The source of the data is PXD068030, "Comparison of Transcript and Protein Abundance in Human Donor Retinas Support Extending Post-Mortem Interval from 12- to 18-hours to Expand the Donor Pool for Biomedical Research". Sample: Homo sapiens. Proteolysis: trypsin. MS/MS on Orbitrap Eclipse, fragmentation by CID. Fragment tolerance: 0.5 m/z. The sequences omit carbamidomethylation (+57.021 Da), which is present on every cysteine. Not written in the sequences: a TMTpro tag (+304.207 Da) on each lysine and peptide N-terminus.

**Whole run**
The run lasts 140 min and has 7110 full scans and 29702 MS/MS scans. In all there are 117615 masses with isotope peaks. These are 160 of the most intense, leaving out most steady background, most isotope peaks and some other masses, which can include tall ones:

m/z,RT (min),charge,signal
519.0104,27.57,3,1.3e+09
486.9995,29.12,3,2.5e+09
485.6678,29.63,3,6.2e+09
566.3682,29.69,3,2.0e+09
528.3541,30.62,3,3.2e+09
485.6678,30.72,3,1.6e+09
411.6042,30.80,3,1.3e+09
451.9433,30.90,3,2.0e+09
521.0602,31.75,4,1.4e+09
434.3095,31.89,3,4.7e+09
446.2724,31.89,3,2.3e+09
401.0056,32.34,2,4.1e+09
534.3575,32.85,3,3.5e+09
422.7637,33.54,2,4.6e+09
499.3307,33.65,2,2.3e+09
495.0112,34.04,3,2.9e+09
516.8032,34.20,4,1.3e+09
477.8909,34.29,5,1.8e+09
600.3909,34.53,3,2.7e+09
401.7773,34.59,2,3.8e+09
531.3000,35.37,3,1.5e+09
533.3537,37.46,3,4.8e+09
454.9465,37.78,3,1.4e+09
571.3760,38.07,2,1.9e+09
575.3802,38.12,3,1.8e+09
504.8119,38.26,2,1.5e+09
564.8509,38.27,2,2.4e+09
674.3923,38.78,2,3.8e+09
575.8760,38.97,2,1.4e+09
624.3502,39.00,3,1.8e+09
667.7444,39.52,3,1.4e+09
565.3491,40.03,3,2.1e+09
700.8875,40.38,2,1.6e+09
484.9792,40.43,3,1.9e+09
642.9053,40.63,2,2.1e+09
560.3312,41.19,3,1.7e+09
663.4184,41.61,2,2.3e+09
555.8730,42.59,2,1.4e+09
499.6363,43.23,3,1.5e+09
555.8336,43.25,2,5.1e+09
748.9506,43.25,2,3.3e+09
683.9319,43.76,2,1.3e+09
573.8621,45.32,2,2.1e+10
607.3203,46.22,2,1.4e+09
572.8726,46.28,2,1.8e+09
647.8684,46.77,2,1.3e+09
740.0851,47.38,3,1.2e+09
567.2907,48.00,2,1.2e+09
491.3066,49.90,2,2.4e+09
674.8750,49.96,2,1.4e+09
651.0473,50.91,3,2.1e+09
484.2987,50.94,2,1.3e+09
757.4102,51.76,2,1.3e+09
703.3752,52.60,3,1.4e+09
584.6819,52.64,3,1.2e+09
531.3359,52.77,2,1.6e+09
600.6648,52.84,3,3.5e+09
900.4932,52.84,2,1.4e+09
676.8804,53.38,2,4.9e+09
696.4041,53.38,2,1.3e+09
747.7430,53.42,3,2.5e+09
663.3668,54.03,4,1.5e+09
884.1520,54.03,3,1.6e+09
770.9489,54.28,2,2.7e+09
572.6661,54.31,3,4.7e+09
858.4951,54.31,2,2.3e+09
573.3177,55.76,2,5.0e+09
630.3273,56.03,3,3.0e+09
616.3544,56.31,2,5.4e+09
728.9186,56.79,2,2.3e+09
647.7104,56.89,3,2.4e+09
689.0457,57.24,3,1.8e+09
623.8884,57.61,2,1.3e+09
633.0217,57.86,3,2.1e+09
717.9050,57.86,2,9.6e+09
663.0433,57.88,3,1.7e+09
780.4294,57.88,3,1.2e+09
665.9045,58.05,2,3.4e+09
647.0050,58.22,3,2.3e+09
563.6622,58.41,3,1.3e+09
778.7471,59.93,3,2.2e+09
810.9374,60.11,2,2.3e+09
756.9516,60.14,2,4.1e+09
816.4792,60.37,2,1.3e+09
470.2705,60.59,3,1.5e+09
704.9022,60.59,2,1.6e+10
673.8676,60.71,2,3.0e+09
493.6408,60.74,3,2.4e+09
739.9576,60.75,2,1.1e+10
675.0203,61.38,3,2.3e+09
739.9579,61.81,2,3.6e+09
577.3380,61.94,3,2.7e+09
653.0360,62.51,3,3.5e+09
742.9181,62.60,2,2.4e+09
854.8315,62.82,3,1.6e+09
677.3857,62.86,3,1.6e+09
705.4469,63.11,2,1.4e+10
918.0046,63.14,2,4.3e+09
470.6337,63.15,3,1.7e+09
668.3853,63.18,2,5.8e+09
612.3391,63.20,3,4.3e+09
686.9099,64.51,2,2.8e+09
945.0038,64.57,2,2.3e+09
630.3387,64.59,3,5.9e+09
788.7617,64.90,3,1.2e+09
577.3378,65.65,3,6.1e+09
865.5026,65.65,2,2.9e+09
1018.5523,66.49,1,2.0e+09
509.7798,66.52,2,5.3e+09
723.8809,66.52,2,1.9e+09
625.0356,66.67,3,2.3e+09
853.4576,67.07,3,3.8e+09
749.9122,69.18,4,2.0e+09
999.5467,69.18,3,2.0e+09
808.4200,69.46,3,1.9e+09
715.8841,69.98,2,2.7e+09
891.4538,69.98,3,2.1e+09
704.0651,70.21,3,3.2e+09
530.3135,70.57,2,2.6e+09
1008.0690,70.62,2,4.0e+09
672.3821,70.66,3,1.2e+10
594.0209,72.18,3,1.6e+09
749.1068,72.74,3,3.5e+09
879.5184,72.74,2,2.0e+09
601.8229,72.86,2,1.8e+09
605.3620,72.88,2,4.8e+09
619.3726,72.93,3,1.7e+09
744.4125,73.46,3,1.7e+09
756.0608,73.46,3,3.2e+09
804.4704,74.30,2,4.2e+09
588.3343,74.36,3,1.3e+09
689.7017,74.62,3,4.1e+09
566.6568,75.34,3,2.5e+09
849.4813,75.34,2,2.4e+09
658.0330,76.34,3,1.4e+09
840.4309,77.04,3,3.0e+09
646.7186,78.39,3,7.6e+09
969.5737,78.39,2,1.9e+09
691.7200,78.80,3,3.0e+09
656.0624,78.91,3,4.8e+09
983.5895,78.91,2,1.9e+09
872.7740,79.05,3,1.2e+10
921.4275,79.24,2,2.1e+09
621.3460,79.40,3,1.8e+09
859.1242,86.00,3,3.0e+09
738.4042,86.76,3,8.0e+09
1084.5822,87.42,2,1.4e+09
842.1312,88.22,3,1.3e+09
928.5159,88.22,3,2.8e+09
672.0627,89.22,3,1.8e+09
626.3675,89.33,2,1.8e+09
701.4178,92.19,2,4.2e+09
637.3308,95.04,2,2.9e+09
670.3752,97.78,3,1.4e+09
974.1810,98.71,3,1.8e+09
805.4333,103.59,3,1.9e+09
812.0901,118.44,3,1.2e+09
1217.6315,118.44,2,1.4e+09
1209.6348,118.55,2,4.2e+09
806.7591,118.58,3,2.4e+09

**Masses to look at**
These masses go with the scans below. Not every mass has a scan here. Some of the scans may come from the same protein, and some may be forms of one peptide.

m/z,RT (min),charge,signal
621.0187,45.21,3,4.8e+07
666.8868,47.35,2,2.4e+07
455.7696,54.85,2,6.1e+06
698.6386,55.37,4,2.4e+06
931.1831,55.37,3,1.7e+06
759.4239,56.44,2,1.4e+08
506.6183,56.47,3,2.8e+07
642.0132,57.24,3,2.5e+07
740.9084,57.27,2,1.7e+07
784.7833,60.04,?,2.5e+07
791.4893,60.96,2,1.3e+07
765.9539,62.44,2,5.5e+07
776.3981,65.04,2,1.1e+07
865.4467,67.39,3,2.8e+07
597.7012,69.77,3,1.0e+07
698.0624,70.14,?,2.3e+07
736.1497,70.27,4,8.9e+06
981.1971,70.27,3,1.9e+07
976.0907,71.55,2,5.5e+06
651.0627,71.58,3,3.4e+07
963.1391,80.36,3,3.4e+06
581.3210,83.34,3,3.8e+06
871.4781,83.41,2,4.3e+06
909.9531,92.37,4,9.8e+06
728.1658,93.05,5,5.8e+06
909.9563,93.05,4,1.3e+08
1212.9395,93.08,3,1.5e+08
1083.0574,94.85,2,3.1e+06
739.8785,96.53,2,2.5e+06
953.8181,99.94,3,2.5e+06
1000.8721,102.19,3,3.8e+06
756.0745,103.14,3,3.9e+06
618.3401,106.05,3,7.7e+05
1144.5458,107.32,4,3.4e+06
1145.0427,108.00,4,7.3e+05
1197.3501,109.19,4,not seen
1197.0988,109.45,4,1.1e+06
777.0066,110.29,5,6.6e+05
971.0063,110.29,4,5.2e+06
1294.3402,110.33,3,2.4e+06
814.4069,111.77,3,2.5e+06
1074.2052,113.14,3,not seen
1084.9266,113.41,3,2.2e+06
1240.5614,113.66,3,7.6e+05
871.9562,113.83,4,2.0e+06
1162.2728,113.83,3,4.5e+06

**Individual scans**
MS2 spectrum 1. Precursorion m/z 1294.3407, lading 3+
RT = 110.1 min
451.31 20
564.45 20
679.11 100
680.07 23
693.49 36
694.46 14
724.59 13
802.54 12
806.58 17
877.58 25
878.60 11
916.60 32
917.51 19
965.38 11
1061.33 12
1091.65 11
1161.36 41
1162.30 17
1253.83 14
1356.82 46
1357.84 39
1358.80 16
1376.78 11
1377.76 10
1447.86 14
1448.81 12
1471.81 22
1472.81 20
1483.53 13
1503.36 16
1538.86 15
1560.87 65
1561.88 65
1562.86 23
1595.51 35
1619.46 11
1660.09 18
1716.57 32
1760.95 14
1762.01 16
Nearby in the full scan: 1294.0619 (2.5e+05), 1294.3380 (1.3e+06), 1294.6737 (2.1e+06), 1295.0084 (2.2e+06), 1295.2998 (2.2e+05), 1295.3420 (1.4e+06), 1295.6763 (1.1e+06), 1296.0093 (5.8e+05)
Peak labels:
- y1, 451.31
- y2, 564.45
- y3, 693.49
- y4, 806.58
- y5, 877.58
- y7, 1091.65
- y10, 1356.82
- y10++, 679.11
- y11, 1471.81
- y17++, 1061.33
- y19++, 1161.36
- y25++, 1483.53
- b5, 802.54
- b6, 916.60
- b10, 1376.78
- b11, 1447.86
- b11++, 724.59
- b12, 1560.87
- b14, 1760.95
- y3 13C, 694.46
- y5 13C, 878.60
- b6 13C, 917.51
- y10 13C, 1357.84
- b10 13C, 1377.76
- b11 13C, 1448.81
- y11 13C, 1472.81
- b12 13C, 1561.88
- b14 13C, 1762.01
Call: GIVDLNPESFAISLTCGDSEDPPADVAIELK
Estimated confidence: very strong
Source protein: Galectin-related protein (LGALSL, Q3ZCW2)

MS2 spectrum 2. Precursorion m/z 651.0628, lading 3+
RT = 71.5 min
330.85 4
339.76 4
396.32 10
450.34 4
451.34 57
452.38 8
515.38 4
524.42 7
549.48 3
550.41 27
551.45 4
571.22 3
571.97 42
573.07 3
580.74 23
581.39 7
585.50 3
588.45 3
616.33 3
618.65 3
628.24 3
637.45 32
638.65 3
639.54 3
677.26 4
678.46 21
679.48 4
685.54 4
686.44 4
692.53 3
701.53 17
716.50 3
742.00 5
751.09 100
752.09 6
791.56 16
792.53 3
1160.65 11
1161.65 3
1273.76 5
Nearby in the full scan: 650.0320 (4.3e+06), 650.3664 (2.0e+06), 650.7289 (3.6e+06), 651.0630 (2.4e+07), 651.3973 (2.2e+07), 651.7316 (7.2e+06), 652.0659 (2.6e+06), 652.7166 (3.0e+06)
Peak labels:
- y1, 451.34
- y2, 550.41
- y3, 678.46
- y3++, 339.76
- y4, 791.56
- y4++, 396.32
- y8++, 618.65
- b3, 588.45
- b4, 716.50
- b7++, 524.42
- b8, 1160.65
- b8++, 580.74
- b9, 1273.76
- b9++, 637.45
- b10++, 701.53
- b11++, 751.09
- b7-H2O++, 515.38
- b8-H2O++, 571.97
- b10-H2O++, 692.53
- b11-H2O++, 742.00
- y1 13C, 452.38
- y2 13C, 551.45
- y3 13C, 679.48
- y4 13C, 792.53
- b8 13C, 1161.65
Call: ALVQN[+0.9840]DTLLQVK
Estimated confidence: strong
Source protein: Histone H1.10 (H1-10, Q92522)

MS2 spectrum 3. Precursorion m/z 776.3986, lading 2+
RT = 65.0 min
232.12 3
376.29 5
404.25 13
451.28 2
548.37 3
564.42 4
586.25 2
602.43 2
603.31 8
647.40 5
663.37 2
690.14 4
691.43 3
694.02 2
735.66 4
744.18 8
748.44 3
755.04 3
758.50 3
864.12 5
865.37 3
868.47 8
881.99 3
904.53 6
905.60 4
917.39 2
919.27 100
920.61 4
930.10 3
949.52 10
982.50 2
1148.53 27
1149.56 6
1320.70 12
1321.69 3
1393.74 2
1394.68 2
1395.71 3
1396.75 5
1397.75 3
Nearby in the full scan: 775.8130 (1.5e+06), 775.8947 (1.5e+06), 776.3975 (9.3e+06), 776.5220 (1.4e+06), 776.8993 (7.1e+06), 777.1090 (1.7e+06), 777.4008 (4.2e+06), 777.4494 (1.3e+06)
Peak labels:
- y2, 232.12
- y5, 603.31
- y9, 1148.53
- b1, 404.25
- b5, 949.52
- b8, 1320.70
- y5-NH3, 586.25
- a1, 376.29
- y9 13C, 1149.56
- b8 13C, 1321.69
Call: VPWFDQQN[+0.9840]GR
Estimated confidence: weak
Source protein: Histone H1.10 (H1-10, Q92522), if the peptide is right

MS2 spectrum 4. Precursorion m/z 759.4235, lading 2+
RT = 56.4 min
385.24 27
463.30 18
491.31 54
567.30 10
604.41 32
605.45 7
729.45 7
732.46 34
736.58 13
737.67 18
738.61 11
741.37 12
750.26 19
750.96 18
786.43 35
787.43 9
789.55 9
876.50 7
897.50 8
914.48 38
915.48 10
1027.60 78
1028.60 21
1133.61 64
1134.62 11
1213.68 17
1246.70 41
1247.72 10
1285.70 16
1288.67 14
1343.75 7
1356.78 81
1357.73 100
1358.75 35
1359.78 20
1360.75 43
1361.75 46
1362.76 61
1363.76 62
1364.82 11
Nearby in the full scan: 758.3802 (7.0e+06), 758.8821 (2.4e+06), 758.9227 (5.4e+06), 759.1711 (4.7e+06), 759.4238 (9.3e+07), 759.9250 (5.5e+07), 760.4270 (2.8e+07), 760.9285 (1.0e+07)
Peak labels:
- y3, 385.24
- y6, 729.45
- y7, 786.43
- y8, 914.48
- y9, 1027.60
- b1, 491.31
- b2, 604.41
- b3, 732.46
- b4, 789.55
- b5, 876.50
- b7, 1133.61
- b8, 1246.70
- b9, 1343.75
- y8-NH3, 897.50
- a1, 463.30
- precursor-H2O++, 750.26
- b2 13C, 605.45
- y7 13C, 787.43
- y8 13C, 915.48
- y9 13C, 1028.60
- b7 13C, 1134.62
- b8 13C, 1247.72
Call: WLQGSQELPR
Estimated confidence: very strong
Source protein: Immunoglobulin heavy constant alpha 1 (IGHA1, P01876) (or a close relative)

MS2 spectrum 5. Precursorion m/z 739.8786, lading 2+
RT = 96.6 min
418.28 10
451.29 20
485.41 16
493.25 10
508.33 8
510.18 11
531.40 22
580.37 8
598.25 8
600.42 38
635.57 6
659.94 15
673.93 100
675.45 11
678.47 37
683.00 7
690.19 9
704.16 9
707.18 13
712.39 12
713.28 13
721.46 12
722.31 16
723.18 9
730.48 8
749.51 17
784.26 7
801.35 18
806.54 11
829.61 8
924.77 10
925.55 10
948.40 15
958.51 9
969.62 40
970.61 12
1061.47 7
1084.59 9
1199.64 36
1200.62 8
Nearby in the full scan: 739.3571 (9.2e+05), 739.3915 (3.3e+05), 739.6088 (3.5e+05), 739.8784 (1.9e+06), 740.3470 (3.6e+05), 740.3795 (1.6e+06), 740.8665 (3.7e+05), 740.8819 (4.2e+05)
Peak labels:
- y4, 510.18
- y6, 730.48
- y7, 801.35
- y8, 948.40
- y9, 1061.47
- b1, 418.28
- b2, 531.40
- b3, 678.47
- b4, 749.51
- b5, 806.54
- b6, 969.62
- b7, 1084.59
- b8, 1199.64
- y4-NH3, 493.25
- y6-NH3, 713.28
- y7-NH3, 784.26
- a4, 721.46
- b6 13C, 970.61
- b8 13C, 1200.62
Call: LLFAGYDDFN
Estimated confidence: very strong
Source protein: Guanine nucleotide-binding protein G(I)/G(S)/G(T) subunit beta-3 (GNB3, P16520)

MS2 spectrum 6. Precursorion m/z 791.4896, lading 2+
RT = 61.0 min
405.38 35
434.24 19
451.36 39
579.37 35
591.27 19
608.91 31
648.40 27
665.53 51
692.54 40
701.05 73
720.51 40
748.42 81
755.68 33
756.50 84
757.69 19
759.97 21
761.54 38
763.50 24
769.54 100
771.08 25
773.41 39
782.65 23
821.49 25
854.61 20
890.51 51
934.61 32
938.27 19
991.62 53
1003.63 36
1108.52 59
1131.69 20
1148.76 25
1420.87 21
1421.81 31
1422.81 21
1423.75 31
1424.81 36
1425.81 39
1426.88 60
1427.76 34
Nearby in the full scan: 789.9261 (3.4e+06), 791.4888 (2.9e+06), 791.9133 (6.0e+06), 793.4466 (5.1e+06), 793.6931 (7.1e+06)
Peak labels:
- y1, 451.36
- y2, 579.37
- y3, 692.54
- y4, 821.49
- y5, 934.61
- y7, 1148.76
- b1, 434.24
- b3, 648.40
- b4, 761.54
- b5, 890.51
- b6, 1003.63
- b7, 1131.69
- precursor-H2O++, 782.65
Call: ETLLEIQK
Estimated confidence: very strong
Source protein: Chloride channel CLIC-like protein 1 (CLCC1, Q96S66)

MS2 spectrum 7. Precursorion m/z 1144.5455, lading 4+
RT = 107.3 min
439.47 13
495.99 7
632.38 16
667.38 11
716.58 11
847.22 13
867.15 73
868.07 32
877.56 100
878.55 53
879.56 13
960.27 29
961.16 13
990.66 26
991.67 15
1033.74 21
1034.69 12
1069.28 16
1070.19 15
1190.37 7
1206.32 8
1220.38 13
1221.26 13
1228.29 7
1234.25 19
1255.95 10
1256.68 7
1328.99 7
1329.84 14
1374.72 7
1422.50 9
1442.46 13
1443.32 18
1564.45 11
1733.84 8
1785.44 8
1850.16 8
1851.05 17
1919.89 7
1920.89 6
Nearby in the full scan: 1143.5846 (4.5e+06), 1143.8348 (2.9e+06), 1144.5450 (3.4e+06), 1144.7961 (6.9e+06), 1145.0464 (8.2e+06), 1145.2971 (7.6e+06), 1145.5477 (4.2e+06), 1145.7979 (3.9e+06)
Peak labels:
- y3, 667.38
- y5, 877.56
- y5++, 439.47
- y6, 990.66
- y6++, 495.99
- y9, 1374.72
- y10++, 716.58
- y12++, 847.22
- y18++, 1220.38
- y19++, 1255.95
- y20++, 1328.99
- y21++, 1422.50
- b3, 632.38
- b12++, 867.15
- b13++, 960.27
- b14++, 1033.74
- b15++, 1069.28
- b17++, 1206.32
- b21++, 1442.46
- b28++, 1850.16
- y5 13C, 878.55
- y6 13C, 991.67
Call: QAQPLCEELCQAWFANCEDDITCGPTWLPLSEK
Estimated confidence: strong
Source protein: Retbindin (RTBDN, Q9BSG5)

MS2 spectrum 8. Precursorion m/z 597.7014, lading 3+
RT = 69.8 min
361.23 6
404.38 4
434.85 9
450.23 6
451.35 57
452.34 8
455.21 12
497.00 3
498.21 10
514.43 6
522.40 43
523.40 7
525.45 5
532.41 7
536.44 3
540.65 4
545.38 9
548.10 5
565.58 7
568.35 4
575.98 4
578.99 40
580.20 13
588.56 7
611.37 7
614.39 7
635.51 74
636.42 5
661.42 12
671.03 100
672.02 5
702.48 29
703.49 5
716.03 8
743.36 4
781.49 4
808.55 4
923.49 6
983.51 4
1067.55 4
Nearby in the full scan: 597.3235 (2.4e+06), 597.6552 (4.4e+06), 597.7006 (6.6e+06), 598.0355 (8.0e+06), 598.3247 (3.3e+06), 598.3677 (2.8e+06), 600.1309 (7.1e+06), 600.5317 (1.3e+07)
Peak labels:
- y1, 451.35
- y2, 522.40
- y3, 635.51
- y6++, 497.00
- y7++, 545.38
- b2, 532.41
- b4, 702.48
- b8++, 578.99
- b10++, 671.03
- b5-H2O, 781.49
- y1 13C, 452.34
- y2 13C, 523.40
- y3 13C, 636.42
- b4 13C, 703.49
Call: INGIPVEELAK
Estimated confidence: very strong
Source protein: Neural cell adhesion molecule L1 (L1CAM, P32004)

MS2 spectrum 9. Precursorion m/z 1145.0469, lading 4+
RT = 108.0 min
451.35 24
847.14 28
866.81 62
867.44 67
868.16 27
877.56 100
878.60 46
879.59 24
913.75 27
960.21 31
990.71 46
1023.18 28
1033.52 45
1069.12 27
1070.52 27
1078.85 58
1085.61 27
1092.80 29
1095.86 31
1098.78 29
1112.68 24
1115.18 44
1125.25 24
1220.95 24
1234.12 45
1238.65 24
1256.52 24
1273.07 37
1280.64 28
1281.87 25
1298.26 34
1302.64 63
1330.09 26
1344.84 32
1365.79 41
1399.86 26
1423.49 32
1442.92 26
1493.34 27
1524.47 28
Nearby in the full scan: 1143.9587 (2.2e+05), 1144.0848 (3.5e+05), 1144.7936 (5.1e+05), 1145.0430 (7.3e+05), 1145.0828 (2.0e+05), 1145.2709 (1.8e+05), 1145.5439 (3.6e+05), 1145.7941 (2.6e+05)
Peak labels:
- y1, 451.35
- y5, 877.56
- y6, 990.71
- y12++, 847.14
- b15++, 1069.12
- y5 13C, 878.60
Call: QAQPLCEELCQAWFANCEDDITCGPTWLPLSEK as its M+2 isotope
Estimated confidence: weak
Source protein: Retbindin (RTBDN, Q9BSG5), if the peptide is right

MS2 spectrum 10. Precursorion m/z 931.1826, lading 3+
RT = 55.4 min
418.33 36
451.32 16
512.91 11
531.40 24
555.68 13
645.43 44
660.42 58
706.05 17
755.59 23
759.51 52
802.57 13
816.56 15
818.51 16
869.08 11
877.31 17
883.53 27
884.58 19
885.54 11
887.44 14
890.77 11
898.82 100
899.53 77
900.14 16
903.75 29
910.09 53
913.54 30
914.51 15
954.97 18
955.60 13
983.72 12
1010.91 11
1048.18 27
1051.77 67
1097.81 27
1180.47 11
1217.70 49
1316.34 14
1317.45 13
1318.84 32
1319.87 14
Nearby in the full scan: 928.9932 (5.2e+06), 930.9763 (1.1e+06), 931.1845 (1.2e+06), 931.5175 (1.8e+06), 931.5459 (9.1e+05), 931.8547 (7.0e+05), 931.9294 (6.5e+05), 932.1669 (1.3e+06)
Peak labels:
- y1, 451.32
- y5, 883.53
- b4++, 512.91
- b8++, 706.05
- b9++, 755.59
- b12++, 898.82
- b13++, 954.97
- b14++, 983.72
- b15++, 1048.18
- b16++, 1097.81
Call: GDKDGSLEVTGQLGEVM[+15.9949]K
Estimated confidence: very strong
Source protein: Lon protease homolog, mitochondrial (LONP1, P36776)

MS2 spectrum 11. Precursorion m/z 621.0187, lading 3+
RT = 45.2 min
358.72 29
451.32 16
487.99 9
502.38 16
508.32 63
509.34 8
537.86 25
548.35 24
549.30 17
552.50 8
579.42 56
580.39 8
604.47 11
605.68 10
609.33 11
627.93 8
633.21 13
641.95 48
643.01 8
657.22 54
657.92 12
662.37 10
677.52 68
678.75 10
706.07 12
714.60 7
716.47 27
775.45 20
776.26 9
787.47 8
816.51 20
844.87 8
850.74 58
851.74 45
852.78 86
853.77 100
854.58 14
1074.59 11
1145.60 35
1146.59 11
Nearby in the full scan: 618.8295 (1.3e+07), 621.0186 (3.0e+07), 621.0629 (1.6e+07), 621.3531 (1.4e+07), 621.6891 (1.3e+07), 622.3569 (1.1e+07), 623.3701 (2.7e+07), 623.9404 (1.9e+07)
Peak labels:
- y1, 451.32
- y2, 508.32
- y3, 579.42
- y4, 716.47
- y4++, 358.72
- y5, 787.47
- y10++, 657.22
- y11++, 714.60
- b3, 662.37
- b4, 775.45
- b6++, 502.38
- b7, 1074.59
- b7++, 537.86
- b8, 1145.60
- b9++, 641.95
- b10++, 677.52
- b11++, 706.07
- y2 13C, 509.34
- y3 13C, 580.39
- b4 13C, 776.26
- b8 13C, 1146.59
Call: EDLLNNAAHAGK
Estimated confidence: very strong
Source protein: 4-aminobutyrate aminotransferase, mitochondrial (ABAT, P80404)

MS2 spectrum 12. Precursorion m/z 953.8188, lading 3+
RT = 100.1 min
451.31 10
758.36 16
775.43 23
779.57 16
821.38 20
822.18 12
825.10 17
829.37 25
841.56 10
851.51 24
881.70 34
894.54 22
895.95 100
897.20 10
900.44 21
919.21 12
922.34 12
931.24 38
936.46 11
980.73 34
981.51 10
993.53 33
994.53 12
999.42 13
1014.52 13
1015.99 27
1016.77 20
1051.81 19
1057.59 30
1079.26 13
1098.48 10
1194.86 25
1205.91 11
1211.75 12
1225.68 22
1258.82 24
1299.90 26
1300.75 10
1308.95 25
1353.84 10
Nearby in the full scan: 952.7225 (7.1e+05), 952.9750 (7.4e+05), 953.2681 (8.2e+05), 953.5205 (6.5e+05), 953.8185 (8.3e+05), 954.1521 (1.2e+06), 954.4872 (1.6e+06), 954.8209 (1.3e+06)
Peak labels:
- y7, 758.36
- y8, 829.37
- y9, 900.44
- y10, 999.42
- y11, 1098.48
- y12, 1211.75
- b5, 821.38
- b7, 993.53
- b13++, 825.10
- b14++, 881.70
- b15++, 931.24
- b16++, 980.73
- b17++, 1015.99
- b18++, 1051.81
- b21++, 1194.86
- b23++, 1308.95
- b23-H2O++, 1299.90
- a6, 894.54
- b5 13C, 822.18
- b7 13C, 994.53
Call: NMITGTAPLDGCILVVAANDGPMPQ
Estimated confidence: strong
Source protein: Elongation factor Tu, mitochondrial (TUFM, P49411)

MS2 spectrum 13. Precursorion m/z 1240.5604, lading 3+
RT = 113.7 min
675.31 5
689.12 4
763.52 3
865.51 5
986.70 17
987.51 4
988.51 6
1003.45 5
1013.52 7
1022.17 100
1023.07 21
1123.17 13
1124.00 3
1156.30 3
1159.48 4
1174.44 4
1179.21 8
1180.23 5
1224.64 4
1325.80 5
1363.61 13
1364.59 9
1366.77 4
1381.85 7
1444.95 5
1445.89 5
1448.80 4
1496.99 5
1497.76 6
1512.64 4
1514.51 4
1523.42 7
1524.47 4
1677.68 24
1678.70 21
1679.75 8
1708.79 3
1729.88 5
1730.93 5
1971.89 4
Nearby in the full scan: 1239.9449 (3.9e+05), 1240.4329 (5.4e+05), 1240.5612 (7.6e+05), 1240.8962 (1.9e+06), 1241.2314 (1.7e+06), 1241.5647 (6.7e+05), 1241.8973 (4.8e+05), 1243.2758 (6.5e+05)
Peak labels:
- y6, 675.31
- y9, 988.51
- y12, 1363.61
- y15, 1677.68
- b8, 1224.64
- b9, 1325.80
- b12, 1729.88
- b14, 1971.89
- b14++, 986.70
- b15++, 1022.17
- b18++, 1179.21
- b21++, 1366.77
- b24++, 1523.42
- y12 13C, 1364.59
- y15 13C, 1678.70
- b12 13C, 1730.93
Call: GFSQEELETCMINQAPGCPDYSILSFM[+15.9949]GAF
Estimated confidence: strong
Source protein: 4-aminobutyrate aminotransferase, mitochondrial (ABAT, P80404)

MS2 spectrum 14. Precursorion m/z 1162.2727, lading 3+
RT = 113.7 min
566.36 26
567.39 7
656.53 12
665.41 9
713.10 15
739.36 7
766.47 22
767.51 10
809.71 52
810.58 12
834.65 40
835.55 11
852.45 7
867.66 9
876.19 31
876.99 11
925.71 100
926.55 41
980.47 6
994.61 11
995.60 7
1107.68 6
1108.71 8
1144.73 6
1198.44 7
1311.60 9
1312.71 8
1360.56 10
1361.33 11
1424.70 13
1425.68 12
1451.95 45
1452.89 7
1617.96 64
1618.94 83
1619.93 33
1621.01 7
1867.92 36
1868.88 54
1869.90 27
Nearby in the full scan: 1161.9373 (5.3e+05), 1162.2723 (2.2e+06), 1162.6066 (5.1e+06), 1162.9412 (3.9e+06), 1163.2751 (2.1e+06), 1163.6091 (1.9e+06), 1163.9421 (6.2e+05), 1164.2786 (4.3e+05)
Peak labels:
- y2, 566.36
- y3, 665.41
- y4, 766.47
- y6, 994.61
- y7, 1107.68
- y11, 1617.96
- y11++, 809.71
- b7, 980.47
- b9, 1198.44
- b10, 1311.60
- b10++, 656.53
- b11, 1424.70
- b11++, 713.10
- b13++, 834.65
- b15, 1867.92
- b22++, 1360.56
- b14-H2O++, 876.19
- b15-H2O++, 925.71
- y2 13C, 567.39
- y4 13C, 767.51
- y6 13C, 995.60
- b10 13C, 1312.71
- b11 13C, 1425.68
Call: DSGGETESMLLNETVPQWVIDITVDK
Estimated confidence: strong
Source protein: WD repeat-containing protein 48 (WDR48, Q8TAF3)

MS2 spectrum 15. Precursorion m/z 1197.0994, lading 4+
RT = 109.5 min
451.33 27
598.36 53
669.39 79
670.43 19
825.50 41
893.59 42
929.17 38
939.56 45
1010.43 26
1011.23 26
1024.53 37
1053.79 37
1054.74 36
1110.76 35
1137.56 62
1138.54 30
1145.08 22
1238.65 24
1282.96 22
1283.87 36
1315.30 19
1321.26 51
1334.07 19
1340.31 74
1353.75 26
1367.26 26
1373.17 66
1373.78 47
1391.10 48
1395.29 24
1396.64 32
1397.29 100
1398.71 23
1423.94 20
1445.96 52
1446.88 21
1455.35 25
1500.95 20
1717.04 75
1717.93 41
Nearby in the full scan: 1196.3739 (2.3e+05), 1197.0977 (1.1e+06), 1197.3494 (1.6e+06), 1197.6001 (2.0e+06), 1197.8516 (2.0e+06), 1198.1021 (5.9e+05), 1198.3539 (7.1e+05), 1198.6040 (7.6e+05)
Peak labels:
- y1, 451.33
- y2, 598.36
- y3, 669.39
- y5, 825.50
- y7, 1053.79
- y10, 1353.75
- y11++, 893.59
- y12++, 929.17
- y13++, 1010.43
- y15++, 1110.76
- b6, 1024.53
- b7, 1137.56
- b9, 1398.71
- b13++, 939.56
- b19++, 1283.87
- b20++, 1340.31
- b23++, 1500.95
- b24++, 1717.04
- y9 or b8, 1238.65
- y3 13C, 670.43
- b7 13C, 1138.54
Call: FDENDVITCFANFESDEVELSYAKN[+0.9840]GQDLGVAFK
Estimated confidence: moderate
Source protein: Heterogeneous nuclear ribonucleoprotein U (HNRNPU, Q00839), if the peptide is right

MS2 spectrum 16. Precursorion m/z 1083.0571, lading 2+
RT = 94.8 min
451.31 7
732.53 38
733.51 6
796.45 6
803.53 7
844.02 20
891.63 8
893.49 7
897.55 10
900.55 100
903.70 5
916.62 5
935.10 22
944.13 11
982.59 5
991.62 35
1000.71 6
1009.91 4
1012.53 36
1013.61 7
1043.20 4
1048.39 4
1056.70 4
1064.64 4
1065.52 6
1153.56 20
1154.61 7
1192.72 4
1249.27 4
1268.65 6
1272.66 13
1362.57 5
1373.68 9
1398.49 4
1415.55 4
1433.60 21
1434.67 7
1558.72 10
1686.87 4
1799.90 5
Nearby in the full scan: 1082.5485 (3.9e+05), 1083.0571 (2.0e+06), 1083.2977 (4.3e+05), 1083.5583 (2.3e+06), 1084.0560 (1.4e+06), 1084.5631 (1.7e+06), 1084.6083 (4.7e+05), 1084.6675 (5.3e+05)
Peak labels:
- y8, 893.49
- y10, 1153.56
- y11, 1268.65
- b5, 796.45
- b6, 897.55
- b7, 1012.53
- b9, 1272.66
- b10, 1373.68
- b12, 1558.72
- b13, 1686.87
- b14, 1799.90
- b7 13C, 1013.61
- y10 13C, 1154.61
Call: AVTGYTDPYTGQQISLF
Estimated confidence: very strong
Source protein: Epiplakin (EPPK1, P58107)

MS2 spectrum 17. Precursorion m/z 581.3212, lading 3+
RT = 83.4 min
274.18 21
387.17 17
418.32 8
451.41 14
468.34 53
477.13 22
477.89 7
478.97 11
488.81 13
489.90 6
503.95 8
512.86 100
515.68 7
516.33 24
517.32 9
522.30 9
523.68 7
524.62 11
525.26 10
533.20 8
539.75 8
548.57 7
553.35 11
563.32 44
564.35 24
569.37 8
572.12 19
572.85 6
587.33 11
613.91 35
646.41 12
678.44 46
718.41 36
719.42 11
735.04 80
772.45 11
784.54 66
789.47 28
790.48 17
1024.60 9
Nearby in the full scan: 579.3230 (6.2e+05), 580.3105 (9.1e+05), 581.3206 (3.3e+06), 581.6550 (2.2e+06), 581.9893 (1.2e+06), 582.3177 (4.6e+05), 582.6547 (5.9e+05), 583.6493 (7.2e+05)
Peak labels:
- y2, 274.18
- y4, 516.33
- y5, 587.33
- y6, 718.41
- y7, 789.47
- b2, 533.20
- b3, 646.41
- b7, 1024.60
- b7++, 512.86
- b9++, 613.91
- b10++, 678.44
- b11++, 735.04
- b12++, 784.54
- y10-H2O++, 539.75
- b7-H2O++, 503.95
- b6++ or y8++, 477.13
- b5-H2O or y7-NH3, 772.45
- y4 13C, 517.32
- y6 13C, 719.42
Call: DLIGSYAMAELVR
Estimated confidence: very strong
Source protein: Splicing regulator ARVCF (ARVCF, O00192)

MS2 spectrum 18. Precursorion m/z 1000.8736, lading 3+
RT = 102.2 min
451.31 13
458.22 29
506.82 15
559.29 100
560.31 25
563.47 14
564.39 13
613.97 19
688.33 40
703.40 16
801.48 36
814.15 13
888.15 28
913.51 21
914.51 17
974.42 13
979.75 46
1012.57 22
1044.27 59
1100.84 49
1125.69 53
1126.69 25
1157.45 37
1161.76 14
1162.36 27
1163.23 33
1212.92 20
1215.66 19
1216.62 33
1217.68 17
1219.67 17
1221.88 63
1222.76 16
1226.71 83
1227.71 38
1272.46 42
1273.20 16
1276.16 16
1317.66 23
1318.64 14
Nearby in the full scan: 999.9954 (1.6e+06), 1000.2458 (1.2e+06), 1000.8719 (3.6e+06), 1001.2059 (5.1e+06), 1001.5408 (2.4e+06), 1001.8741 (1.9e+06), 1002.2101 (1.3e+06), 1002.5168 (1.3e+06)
Peak labels:
- y3, 458.22
- y4, 559.29
- y5, 688.33
- y6, 801.48
- y7, 914.51
- y16++, 888.15
- b4, 703.40
- b6, 913.51
- b7, 1012.57
- b7++, 506.82
- b8, 1125.69
- b8++, 563.47
- b9, 1226.71
- b9++, 613.97
- b18++, 1044.27
- b19++, 1100.84
- b20++, 1157.45
- b21++, 1221.88
- b22++, 1272.46
- b13-H2O++, 814.15
- b21-H2O++, 1212.92
- b8 13C, 1126.69
- b9 13C, 1227.71
Call: GEPDPIVLTPGTYGLSNALLETPWR
Estimated confidence: strong
Source protein: Transport and Golgi organization protein 2 homolog (TANGO2, Q6ICL3)

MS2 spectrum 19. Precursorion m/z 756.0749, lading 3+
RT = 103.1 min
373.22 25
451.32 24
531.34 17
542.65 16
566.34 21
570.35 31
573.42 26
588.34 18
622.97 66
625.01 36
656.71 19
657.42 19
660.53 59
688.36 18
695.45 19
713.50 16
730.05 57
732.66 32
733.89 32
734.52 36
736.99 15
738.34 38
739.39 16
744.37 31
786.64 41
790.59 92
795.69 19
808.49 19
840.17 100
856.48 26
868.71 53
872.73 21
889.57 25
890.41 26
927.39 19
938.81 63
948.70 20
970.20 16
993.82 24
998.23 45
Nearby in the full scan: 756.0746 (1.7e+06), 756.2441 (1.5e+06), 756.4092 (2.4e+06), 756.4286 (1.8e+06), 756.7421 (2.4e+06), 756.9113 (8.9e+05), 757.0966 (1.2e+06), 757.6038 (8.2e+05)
Peak labels:
- y3, 373.22
- y6, 588.34
- y14++, 738.34
- b11++, 790.59
- b12++, 840.17
- b16++, 998.23
- y5 or b2, 531.34
- b9++ or b3, 660.53
- b13++ or y16++, 868.71
Call: LLEMEEQAAFLVGSATPR
Estimated confidence: strong
Source protein: Amine oxidase [copper-containing] 3 (AOC3, Q16853)

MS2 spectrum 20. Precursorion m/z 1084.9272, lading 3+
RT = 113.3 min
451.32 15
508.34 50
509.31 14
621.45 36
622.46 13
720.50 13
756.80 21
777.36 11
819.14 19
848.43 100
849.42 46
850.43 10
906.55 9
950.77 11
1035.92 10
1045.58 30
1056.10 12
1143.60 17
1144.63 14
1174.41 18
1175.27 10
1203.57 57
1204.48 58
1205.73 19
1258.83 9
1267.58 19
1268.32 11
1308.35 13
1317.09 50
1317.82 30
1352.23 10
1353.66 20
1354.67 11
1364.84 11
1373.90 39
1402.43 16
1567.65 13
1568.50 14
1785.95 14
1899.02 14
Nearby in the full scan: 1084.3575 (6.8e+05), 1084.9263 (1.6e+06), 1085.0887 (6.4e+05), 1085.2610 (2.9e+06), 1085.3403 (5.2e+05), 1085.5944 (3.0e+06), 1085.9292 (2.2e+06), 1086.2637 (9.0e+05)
Peak labels:
- y1, 451.32
- y2, 508.34
- y3, 621.45
- y4, 720.50
- y5, 906.55
- y14++, 950.77
- y16++, 1056.10
- y19++, 1203.57
- b5, 777.36
- b6, 848.43
- b9, 1143.60
- b11, 1353.66
- b20++, 1174.41
- b21++, 1267.58
- b22++, 1317.09
- y2 13C, 509.31
- y3 13C, 622.46
- b6 13C, 849.42
- b9 13C, 1144.63
- b11 13C, 1354.67
Call: N[+0.9840]GQGDAPPTPLPTPVDLELEWVLGK
Estimated confidence: moderate
Source protein: Phosphoribosylformylglycinamidine synthase (PFAS, O15067), if the peptide is right

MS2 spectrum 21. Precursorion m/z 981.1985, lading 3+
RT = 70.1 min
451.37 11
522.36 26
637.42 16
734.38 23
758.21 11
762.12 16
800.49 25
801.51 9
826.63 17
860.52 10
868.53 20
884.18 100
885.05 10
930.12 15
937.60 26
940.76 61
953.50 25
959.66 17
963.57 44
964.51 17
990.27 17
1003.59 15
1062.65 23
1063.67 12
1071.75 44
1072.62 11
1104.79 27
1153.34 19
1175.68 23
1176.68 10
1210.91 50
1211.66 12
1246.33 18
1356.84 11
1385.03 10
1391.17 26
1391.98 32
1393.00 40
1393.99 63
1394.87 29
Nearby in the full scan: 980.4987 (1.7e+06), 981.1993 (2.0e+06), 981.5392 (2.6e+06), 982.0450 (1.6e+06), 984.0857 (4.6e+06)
Peak labels:
- y1, 451.37
- y2, 522.36
- y3, 637.42
- y4, 800.49
- y5, 963.57
- y6, 1062.65
- y7, 1175.68
- y13++, 1104.79
- b3, 734.38
- b6, 1393.99
- b7++, 762.12
- b8++, 826.63
- b9++, 884.18
- b10++, 940.76
- b11++, 990.27
- b12++, 1071.75
- b14++, 1210.91
- b15++, 1246.33
- b13++ or y14-H2O++, 1153.34
- y4 13C, 801.51
- y5 13C, 964.51
- y6 13C, 1063.67
- y7 13C, 1176.68
- b6 13C, 1394.87
Call: WQDNIKEEDIVYYDAK
Estimated confidence: very strong
Source protein: Voltage-dependent calcium channel subunit alpha-2/delta-2 (CACNA2D2, Q9NY47)

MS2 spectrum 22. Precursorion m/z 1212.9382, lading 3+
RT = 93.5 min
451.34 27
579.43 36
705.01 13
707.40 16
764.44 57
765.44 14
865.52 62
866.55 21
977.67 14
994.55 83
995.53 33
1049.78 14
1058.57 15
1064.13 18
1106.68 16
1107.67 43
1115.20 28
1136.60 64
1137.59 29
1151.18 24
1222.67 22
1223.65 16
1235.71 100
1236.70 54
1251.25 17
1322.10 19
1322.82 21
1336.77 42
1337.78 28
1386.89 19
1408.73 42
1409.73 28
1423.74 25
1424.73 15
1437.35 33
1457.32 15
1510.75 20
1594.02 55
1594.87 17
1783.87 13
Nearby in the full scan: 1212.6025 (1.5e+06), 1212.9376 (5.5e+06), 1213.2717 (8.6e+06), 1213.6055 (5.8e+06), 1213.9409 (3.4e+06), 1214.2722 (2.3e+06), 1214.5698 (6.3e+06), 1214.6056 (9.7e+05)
Peak labels:
- y1, 451.34
- y2, 579.43
- y3, 707.40
- y4, 764.44
- y5, 865.52
- y6, 994.55
- y7, 1107.67
- y8, 1222.67
- y9, 1408.73
- y9++, 705.01
- y16++, 1064.13
- y18++, 1151.18
- y20++, 1251.25
- b7, 1136.60
- b8, 1235.71
- b9, 1336.77
- b10, 1423.74
- b11, 1510.75
- b14, 1783.87
- b17++, 1058.57
- b18++, 1115.20
- b21++, 1322.10
- b22++, 1386.89
- b23++, 1437.35
- b26++, 1594.02
- b17-H2O++, 1049.78
- y4 13C, 765.44
- y5 13C, 866.55
- y6 13C, 995.53
- b7 13C, 1137.59
- y8 13C, 1223.65
- b8 13C, 1236.70
- b9 13C, 1337.78
- y9 13C, 1409.73
- b10 13C, 1424.73
Call: FLDDNNIVTSSGDTTCALWDIETGQQK
Estimated confidence: very strong
Source protein: Guanine nucleotide-binding protein G(I)/G(S)/G(T) subunit beta-3 (GNB3, P16520)

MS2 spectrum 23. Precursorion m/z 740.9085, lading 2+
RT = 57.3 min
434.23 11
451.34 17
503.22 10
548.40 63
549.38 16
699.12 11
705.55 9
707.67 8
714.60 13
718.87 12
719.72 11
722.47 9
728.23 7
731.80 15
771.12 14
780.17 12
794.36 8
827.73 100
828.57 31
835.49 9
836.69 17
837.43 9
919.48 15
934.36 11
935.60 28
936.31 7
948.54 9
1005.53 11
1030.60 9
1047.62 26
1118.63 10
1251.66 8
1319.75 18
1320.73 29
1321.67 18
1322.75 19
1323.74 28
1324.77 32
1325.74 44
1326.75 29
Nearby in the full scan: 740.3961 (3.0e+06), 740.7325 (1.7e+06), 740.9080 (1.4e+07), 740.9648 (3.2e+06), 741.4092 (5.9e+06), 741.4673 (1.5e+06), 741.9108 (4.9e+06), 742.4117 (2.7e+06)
Peak labels:
- y10, 1047.62
- b1, 434.23
- b3, 548.40
- b5, 835.49
- b6, 948.54
- b7, 1005.53
- b8, 1118.63
- y10-NH3, 1030.60
- precursor-H2O++, 731.80
- b3 13C, 549.38
Call: EGGTWLGISTR
Estimated confidence: very strong
Source protein: Transport and Golgi organization protein 2 homolog (TANGO2, Q6ICL3)

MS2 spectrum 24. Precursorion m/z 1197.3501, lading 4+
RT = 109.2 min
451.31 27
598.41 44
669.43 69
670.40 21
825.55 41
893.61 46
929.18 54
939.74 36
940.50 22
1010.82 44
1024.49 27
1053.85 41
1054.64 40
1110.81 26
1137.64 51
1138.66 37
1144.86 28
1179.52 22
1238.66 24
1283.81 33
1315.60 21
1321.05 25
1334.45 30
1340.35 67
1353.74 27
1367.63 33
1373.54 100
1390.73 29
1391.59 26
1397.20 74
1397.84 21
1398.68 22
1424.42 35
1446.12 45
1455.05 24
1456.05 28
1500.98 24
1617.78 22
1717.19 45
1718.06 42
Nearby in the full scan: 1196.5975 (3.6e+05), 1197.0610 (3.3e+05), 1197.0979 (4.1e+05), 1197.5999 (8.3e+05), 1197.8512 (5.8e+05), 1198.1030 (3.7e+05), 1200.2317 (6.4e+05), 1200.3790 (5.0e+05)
Peak labels:
- y1, 451.31
- y2, 598.41
- y3, 669.43
- y5, 825.55
- y10, 1353.74
- y11++, 893.61
- y12++, 929.18
- y13++, 1010.82
- y15++, 1110.81
- y20++, 1390.73
- y21++, 1455.05
- b6, 1024.49
- b7, 1137.64
- b9, 1398.68
- b19++, 1283.81
- b20++, 1340.35
- b23++, 1500.98
- b24++, 1717.19
- b22-H2O++, 1456.05
- b8 or y9, 1238.66
- y3 13C, 670.40
- b7 13C, 1138.66
Call: FDENDVITCFANFESDEVELSYAKN[+0.9840]GQDLGVAFK as its M+1 isotope
Estimated confidence: strong
Source protein: Heterogeneous nuclear ribonucleoprotein U (HNRNPU, Q00839)

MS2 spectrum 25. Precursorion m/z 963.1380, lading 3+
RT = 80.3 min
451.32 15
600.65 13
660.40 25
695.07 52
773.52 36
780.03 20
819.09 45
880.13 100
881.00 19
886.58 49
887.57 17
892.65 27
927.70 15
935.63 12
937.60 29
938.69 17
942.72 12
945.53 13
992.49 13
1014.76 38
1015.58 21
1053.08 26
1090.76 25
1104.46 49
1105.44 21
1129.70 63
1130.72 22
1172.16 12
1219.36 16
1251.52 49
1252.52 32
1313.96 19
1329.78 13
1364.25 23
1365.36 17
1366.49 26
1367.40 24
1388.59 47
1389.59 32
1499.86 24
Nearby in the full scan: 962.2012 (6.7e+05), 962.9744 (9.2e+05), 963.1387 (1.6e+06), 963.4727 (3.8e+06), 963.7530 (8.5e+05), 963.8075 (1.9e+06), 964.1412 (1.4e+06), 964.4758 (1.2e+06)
Peak labels:
- y8, 1104.46
- y9, 1251.52
- y10, 1388.59
- y10++, 695.07
- y12++, 780.03
- y14++, 880.13
- y15++, 937.60
- b3, 660.40
- b4, 773.52
- b5, 886.58
- b6, 1014.76
- b7, 1129.70
- b9, 1329.78
- b11, 1499.86
- b12++, 819.09
- b13++, 892.65
- b19++, 1313.96
- y16-H2O++, 992.49
- b5 13C, 887.57
- b6 13C, 1015.58
- y8 13C, 1105.44
- b7 13C, 1130.72
- y9 13C, 1252.52
- y10 13C, 1389.59
Call: QLNIIQN[+0.9840]AEAVHFFCNYEESR
Estimated confidence: strong
Source protein: 4-aminobutyrate aminotransferase, mitochondrial (ABAT, P80404)

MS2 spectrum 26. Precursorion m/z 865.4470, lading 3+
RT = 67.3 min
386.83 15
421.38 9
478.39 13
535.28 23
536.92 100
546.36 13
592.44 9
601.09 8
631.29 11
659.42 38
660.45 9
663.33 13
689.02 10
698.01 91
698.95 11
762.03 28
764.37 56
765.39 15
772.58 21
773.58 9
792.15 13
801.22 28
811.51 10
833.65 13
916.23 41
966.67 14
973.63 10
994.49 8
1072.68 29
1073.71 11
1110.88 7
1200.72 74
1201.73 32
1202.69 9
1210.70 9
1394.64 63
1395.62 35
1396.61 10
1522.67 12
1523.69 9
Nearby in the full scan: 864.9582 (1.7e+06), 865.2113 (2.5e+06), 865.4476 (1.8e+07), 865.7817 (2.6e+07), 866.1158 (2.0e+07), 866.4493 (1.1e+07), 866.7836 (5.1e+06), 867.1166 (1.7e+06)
Peak labels:
- y4, 535.28
- y5, 663.33
- y6, 764.37
- y8, 994.49
- y12, 1394.64
- y12++, 698.01
- y13, 1522.67
- y13++, 762.03
- y14++, 811.51
- b3, 546.36
- b4, 659.42
- b5, 772.58
- b5++, 386.83
- b7, 973.63
- b8, 1072.68
- b8++, 536.92
- b9, 1200.72
- b9++, 601.09
- b13++, 801.22
- b15++, 916.23
- b16++, 966.67
- b18++, 1110.88
- b20++, 1210.70
- y12-H2O++, 689.02
- b13-H2O++, 792.15
- b4 13C, 660.45
- y6 13C, 765.39
- b5 13C, 773.58
- b8 13C, 1073.71
- b9 13C, 1201.73
- y12 13C, 1395.62
- y13 13C, 1523.69
Call: GALILSNVQPSDTMVTQCEAR
Estimated confidence: very strong
Source protein: Neural cell adhesion molecule L1 (L1CAM, P32004)

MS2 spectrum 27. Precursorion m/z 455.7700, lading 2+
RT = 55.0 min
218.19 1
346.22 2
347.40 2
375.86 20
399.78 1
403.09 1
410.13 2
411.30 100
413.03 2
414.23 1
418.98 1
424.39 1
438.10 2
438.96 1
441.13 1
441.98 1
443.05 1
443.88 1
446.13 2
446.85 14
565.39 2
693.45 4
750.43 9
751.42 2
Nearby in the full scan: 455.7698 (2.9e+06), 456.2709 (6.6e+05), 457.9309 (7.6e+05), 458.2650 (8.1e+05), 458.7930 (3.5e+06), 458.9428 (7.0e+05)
Peak labels:
- b2, 565.39
- b4, 693.45
- b5, 750.43
- precursor-H2O++, 446.85
- b5 13C, 751.42
Call: FIGAGAA
Estimated confidence: weak
Source protein: ATP synthase F(0) complex subunit C1, mitochondrial (ATP5MC1, P05496) (or a close relative), if the peptide is right

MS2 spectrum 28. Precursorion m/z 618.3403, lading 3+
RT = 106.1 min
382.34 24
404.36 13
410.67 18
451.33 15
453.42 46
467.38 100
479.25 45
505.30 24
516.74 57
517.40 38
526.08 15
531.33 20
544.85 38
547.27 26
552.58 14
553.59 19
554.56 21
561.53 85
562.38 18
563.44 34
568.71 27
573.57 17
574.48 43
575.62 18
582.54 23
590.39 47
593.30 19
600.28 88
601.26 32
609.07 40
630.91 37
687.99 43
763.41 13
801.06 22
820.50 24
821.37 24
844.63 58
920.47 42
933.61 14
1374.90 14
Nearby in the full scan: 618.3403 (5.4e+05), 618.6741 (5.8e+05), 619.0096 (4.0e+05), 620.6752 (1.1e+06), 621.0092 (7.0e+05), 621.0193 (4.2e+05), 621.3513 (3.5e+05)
Peak labels:
- y4, 479.25
- y5, 593.30
- y7, 821.37
- y8, 920.47
- b1, 404.36
- b2, 517.40
- b4, 763.41
- b5, 820.50
- b6, 933.61
- b7++, 516.74
- b8++, 574.48
- b9++, 630.91
- b10, 1374.90
- b10++, 687.99
- b12++, 801.06
- b13++, 844.63
- y3 or b4++, 382.34
Call: VLVM[+15.9949]GIVDLNPESF
Estimated confidence: very strong
Source protein: Galectin-related protein (LGALSL, Q3ZCW2)

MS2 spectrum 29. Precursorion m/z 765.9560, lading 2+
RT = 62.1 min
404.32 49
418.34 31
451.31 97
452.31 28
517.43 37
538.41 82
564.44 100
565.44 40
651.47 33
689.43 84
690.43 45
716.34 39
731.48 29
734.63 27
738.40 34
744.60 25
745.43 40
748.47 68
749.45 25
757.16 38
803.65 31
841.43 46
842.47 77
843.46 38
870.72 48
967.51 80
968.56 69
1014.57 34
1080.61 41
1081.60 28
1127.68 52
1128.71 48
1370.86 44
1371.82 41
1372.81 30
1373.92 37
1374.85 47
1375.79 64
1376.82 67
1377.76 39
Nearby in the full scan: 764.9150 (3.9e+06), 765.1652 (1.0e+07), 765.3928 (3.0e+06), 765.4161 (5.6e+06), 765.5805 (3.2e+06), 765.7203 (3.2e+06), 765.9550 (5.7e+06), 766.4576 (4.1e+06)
Peak labels:
- y1, 451.31
- y2, 564.44
- y4, 842.47
- y6, 1014.57
- y7, 1127.68
- b1, 404.32
- b2, 517.43
- b4, 689.43
- b6, 967.51
- b7, 1080.61
- precursor-H2O++, 757.16
- y1 13C, 452.31
- y2 13C, 565.44
- b4 13C, 690.43
- y4 13C, 843.46
- b7 13C, 1081.60
Call: VLGDYDIK
Estimated confidence: very strong
Source protein: Synapsin-2 (SYN2, Q92777)

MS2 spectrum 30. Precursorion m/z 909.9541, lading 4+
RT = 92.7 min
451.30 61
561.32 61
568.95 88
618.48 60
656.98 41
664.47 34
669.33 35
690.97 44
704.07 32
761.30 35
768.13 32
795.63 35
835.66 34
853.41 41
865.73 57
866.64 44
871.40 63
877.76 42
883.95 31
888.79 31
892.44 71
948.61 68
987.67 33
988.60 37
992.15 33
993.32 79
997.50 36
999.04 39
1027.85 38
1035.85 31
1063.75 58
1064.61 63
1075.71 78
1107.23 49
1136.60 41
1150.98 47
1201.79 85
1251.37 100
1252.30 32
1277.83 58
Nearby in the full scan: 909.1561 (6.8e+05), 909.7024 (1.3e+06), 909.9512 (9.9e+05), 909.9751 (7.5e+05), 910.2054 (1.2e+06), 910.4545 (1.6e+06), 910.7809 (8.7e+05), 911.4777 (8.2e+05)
Same neutral mass as scan 22, in a different charge state. Recurring here: scan 22's b7, y1, y5, y18++ and y20++.
Peak labels:
- y1, 451.30
- y5, 865.73
- y15++, 1035.85
- y18++, 1150.98
- y19++, 1201.79
- y20++, 1251.37
- b7, 1136.60
- b14++, 892.44
- y2-H2O, 561.32
Call: FLDDNNIVTSSGDTTCALWDIETGQQK
Estimated confidence: strong
Source protein: Guanine nucleotide-binding protein G(I)/G(S)/G(T) subunit beta-3 (GNB3, P16520)

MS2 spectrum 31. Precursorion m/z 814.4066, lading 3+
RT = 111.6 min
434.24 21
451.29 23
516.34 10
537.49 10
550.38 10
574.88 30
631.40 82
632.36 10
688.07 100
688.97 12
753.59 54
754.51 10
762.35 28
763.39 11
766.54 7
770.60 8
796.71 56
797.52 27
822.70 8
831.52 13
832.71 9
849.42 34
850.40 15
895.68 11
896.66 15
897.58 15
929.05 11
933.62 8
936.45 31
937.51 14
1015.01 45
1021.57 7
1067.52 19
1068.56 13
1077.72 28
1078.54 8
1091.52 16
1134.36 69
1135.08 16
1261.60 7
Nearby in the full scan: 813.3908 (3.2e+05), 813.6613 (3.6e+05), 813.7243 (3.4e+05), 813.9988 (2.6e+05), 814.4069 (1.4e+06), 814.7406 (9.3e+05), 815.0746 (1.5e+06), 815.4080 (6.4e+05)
Peak labels:
- y4, 516.34
- y6, 762.35
- y7, 849.42
- y8, 936.45
- y9, 1067.52
- b1, 434.24
- b7, 1091.52
- b8++, 574.88
- b9, 1261.60
- b10++, 688.07
- b11++, 753.59
- b12++, 796.71
- b17++, 1077.72
- b18++, 1134.36
- y5 or b9++, 631.40
- y6 13C, 763.39
- y7 13C, 850.40
- y8 13C, 937.51
- y9 13C, 1068.56
Call: EPGCETIGLLMSSMDDLIR
Estimated confidence: very strong
Source protein: Egl nine homolog 1 (EGLN1, Q9GZT9)

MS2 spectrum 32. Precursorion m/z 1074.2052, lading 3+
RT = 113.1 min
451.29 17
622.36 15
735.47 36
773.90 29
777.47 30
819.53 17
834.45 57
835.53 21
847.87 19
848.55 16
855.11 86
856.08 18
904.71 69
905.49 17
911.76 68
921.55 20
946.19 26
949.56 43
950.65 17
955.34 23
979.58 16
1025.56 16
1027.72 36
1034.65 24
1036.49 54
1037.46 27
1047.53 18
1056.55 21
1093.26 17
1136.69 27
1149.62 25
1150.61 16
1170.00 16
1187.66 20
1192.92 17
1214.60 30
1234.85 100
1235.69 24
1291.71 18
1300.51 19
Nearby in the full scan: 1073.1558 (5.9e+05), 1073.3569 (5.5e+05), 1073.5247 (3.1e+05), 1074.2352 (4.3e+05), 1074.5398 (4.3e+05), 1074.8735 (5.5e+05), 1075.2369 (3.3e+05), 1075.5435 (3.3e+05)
Peak labels:
- y1, 451.29
- y4, 777.47
- y5, 834.45
- y6, 949.56
- y7, 1036.49
- y8, 1149.62
- b6, 921.55
- b7, 1034.65
- b10, 1291.71
- b12++, 819.53
- b13++, 855.11
- b14++, 911.76
- b15++, 955.34
- b17++, 1093.26
- b18++, 1136.69
- b15-H2O++, 946.19
- b16-H2O++, 1027.72
- y5 13C, 835.53
- y6 13C, 950.65
- y7 13C, 1037.46
Call: VSDTDVLADACWALSYLSDGPNDK
Estimated confidence: strong
Source protein: Importin subunit alpha-5 (KPNA1, P52294)

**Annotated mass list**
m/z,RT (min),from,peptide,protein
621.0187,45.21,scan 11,EDLLNNAAHAGK,ABAT
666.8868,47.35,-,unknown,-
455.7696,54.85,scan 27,FIGAGAA (uncertain),"ATP5MC1 (or a close relative), if the peptide is right"
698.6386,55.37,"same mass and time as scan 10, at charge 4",GDKDGSLEVTGQLGEVM[+15.9949]K,LONP1
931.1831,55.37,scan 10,GDKDGSLEVTGQLGEVM[+15.9949]K,LONP1
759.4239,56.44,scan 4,WLQGSQELPR,IGHA1 (or a close relative)
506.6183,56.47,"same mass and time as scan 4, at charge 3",WLQGSQELPR,IGHA1 (or a close relative)
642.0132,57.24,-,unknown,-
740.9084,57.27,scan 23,EGGTWLGISTR,TANGO2
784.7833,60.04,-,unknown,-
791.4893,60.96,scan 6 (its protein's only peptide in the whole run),ETLLEIQK,CLCC1 (rests on one peptide)
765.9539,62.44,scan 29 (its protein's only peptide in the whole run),VLGDYDIK,SYN2 (rests on one peptide)
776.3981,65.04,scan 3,VPWFDQQN[+0.9840]GR (uncertain),"H1-10, if the peptide is right"
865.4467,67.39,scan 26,GALILSNVQPSDTMVTQCEAR,L1CAM
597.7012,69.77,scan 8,INGIPVEELAK,L1CAM
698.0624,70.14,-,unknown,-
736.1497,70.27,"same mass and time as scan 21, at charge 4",WQDNIKEEDIVYYDAK,CACNA2D2
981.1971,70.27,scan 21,WQDNIKEEDIVYYDAK,CACNA2D2
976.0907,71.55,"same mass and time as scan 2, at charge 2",ALVQN[+0.9840]DTLLQVK,H1-10
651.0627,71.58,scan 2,ALVQN[+0.9840]DTLLQVK,H1-10
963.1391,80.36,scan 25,QLNIIQN[+0.9840]AEAVHFFCNYEESR,ABAT
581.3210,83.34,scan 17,DLIGSYAMAELVR,ARVCF
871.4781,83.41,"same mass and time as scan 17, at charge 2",DLIGSYAMAELVR,ARVCF
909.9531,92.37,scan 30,FLDDNNIVTSSGDTTCALWDIETGQQK,GNB3
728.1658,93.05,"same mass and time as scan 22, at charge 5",FLDDNNIVTSSGDTTCALWDIETGQQK,GNB3
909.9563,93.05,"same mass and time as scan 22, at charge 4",FLDDNNIVTSSGDTTCALWDIETGQQK,GNB3
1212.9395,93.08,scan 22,FLDDNNIVTSSGDTTCALWDIETGQQK,GNB3
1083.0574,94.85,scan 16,AVTGYTDPYTGQQISLF,EPPK1
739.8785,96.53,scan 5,LLFAGYDDFN,GNB3
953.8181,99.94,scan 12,NMITGTAPLDGCILVVAANDGPMPQ,TUFM
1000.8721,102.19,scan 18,GEPDPIVLTPGTYGLSNALLETPWR,TANGO2
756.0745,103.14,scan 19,LLEMEEQAAFLVGSATPR,AOC3
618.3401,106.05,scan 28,VLVM[+15.9949]GIVDLNPESF,LGALSL
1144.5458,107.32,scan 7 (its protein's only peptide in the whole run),QAQPLCEELCQAWFANCEDDITCGPTWLPLSEK,RTBDN (rests on one peptide)
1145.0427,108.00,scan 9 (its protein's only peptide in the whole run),QAQPLCEELCQAWFANCEDDITCGPTWLPLSEK as its M+2 isotope (uncertain),"RTBDN, if the peptide is right (rests on one peptide)"
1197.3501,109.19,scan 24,FDENDVITCFANFESDEVELSYAKN[+0.9840]GQDLGVAFK as its M+1 isotope,HNRNPU
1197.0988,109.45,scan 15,FDENDVITCFANFESDEVELSYAKN[+0.9840]GQDLGVAFK (uncertain),"HNRNPU, if the peptide is right"
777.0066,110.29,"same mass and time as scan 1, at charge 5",GIVDLNPESFAISLTCGDSEDPPADVAIELK,LGALSL
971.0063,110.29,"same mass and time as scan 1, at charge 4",GIVDLNPESFAISLTCGDSEDPPADVAIELK,LGALSL
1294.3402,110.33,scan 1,GIVDLNPESFAISLTCGDSEDPPADVAIELK,LGALSL
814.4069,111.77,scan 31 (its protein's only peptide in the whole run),EPGCETIGLLMSSMDDLIR,EGLN1 (rests on one peptide)
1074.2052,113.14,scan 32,VSDTDVLADACWALSYLSDGPNDK,KPNA1
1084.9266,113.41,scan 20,N[+0.9840]GQGDAPPTPLPTPVDLELEWVLGK (uncertain),"PFAS, if the peptide is right"
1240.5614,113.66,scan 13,GFSQEELETCMINQAPGCPDYSILSFM[+15.9949]GAF,ABAT
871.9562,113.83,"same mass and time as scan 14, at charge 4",DSGGETESMLLNETVPQWVIDITVDK,WDR48
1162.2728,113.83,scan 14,DSGGETESMLLNETVPQWVIDITVDK,WDR48

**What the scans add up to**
- Scans 1 and 28: 2 peptides of Galectin-related protein (LGALSL, Q3ZCW2). These scans cover residues 54-88 of its 172 residues.
- Scans 5, 22 and 30: 2 peptides of Guanine nucleotide-binding protein G(I)/G(S)/G(T) subunit beta-3 (GNB3, P16520). These scans cover residues 151-177 and 284-293 of its 340 residues.
- Scans 8 and 26: 2 peptides of Neural cell adhesion molecule L1 (L1CAM, P32004). These scans cover residues 368-378 and 387-407 of its 1257 residues.
- Scans 11, 13 and 25: 3 peptides of 4-aminobutyrate aminotransferase, mitochondrial (ABAT, P80404). These scans cover residues 61-81, 188-217 and 402-413 of its 500 residues.
- Scans 18 and 23: 2 peptides of Transport and Golgi organization protein 2 homolog (TANGO2, Q6ICL3). These scans cover residues 57-67 and 141-165 of its 276 residues.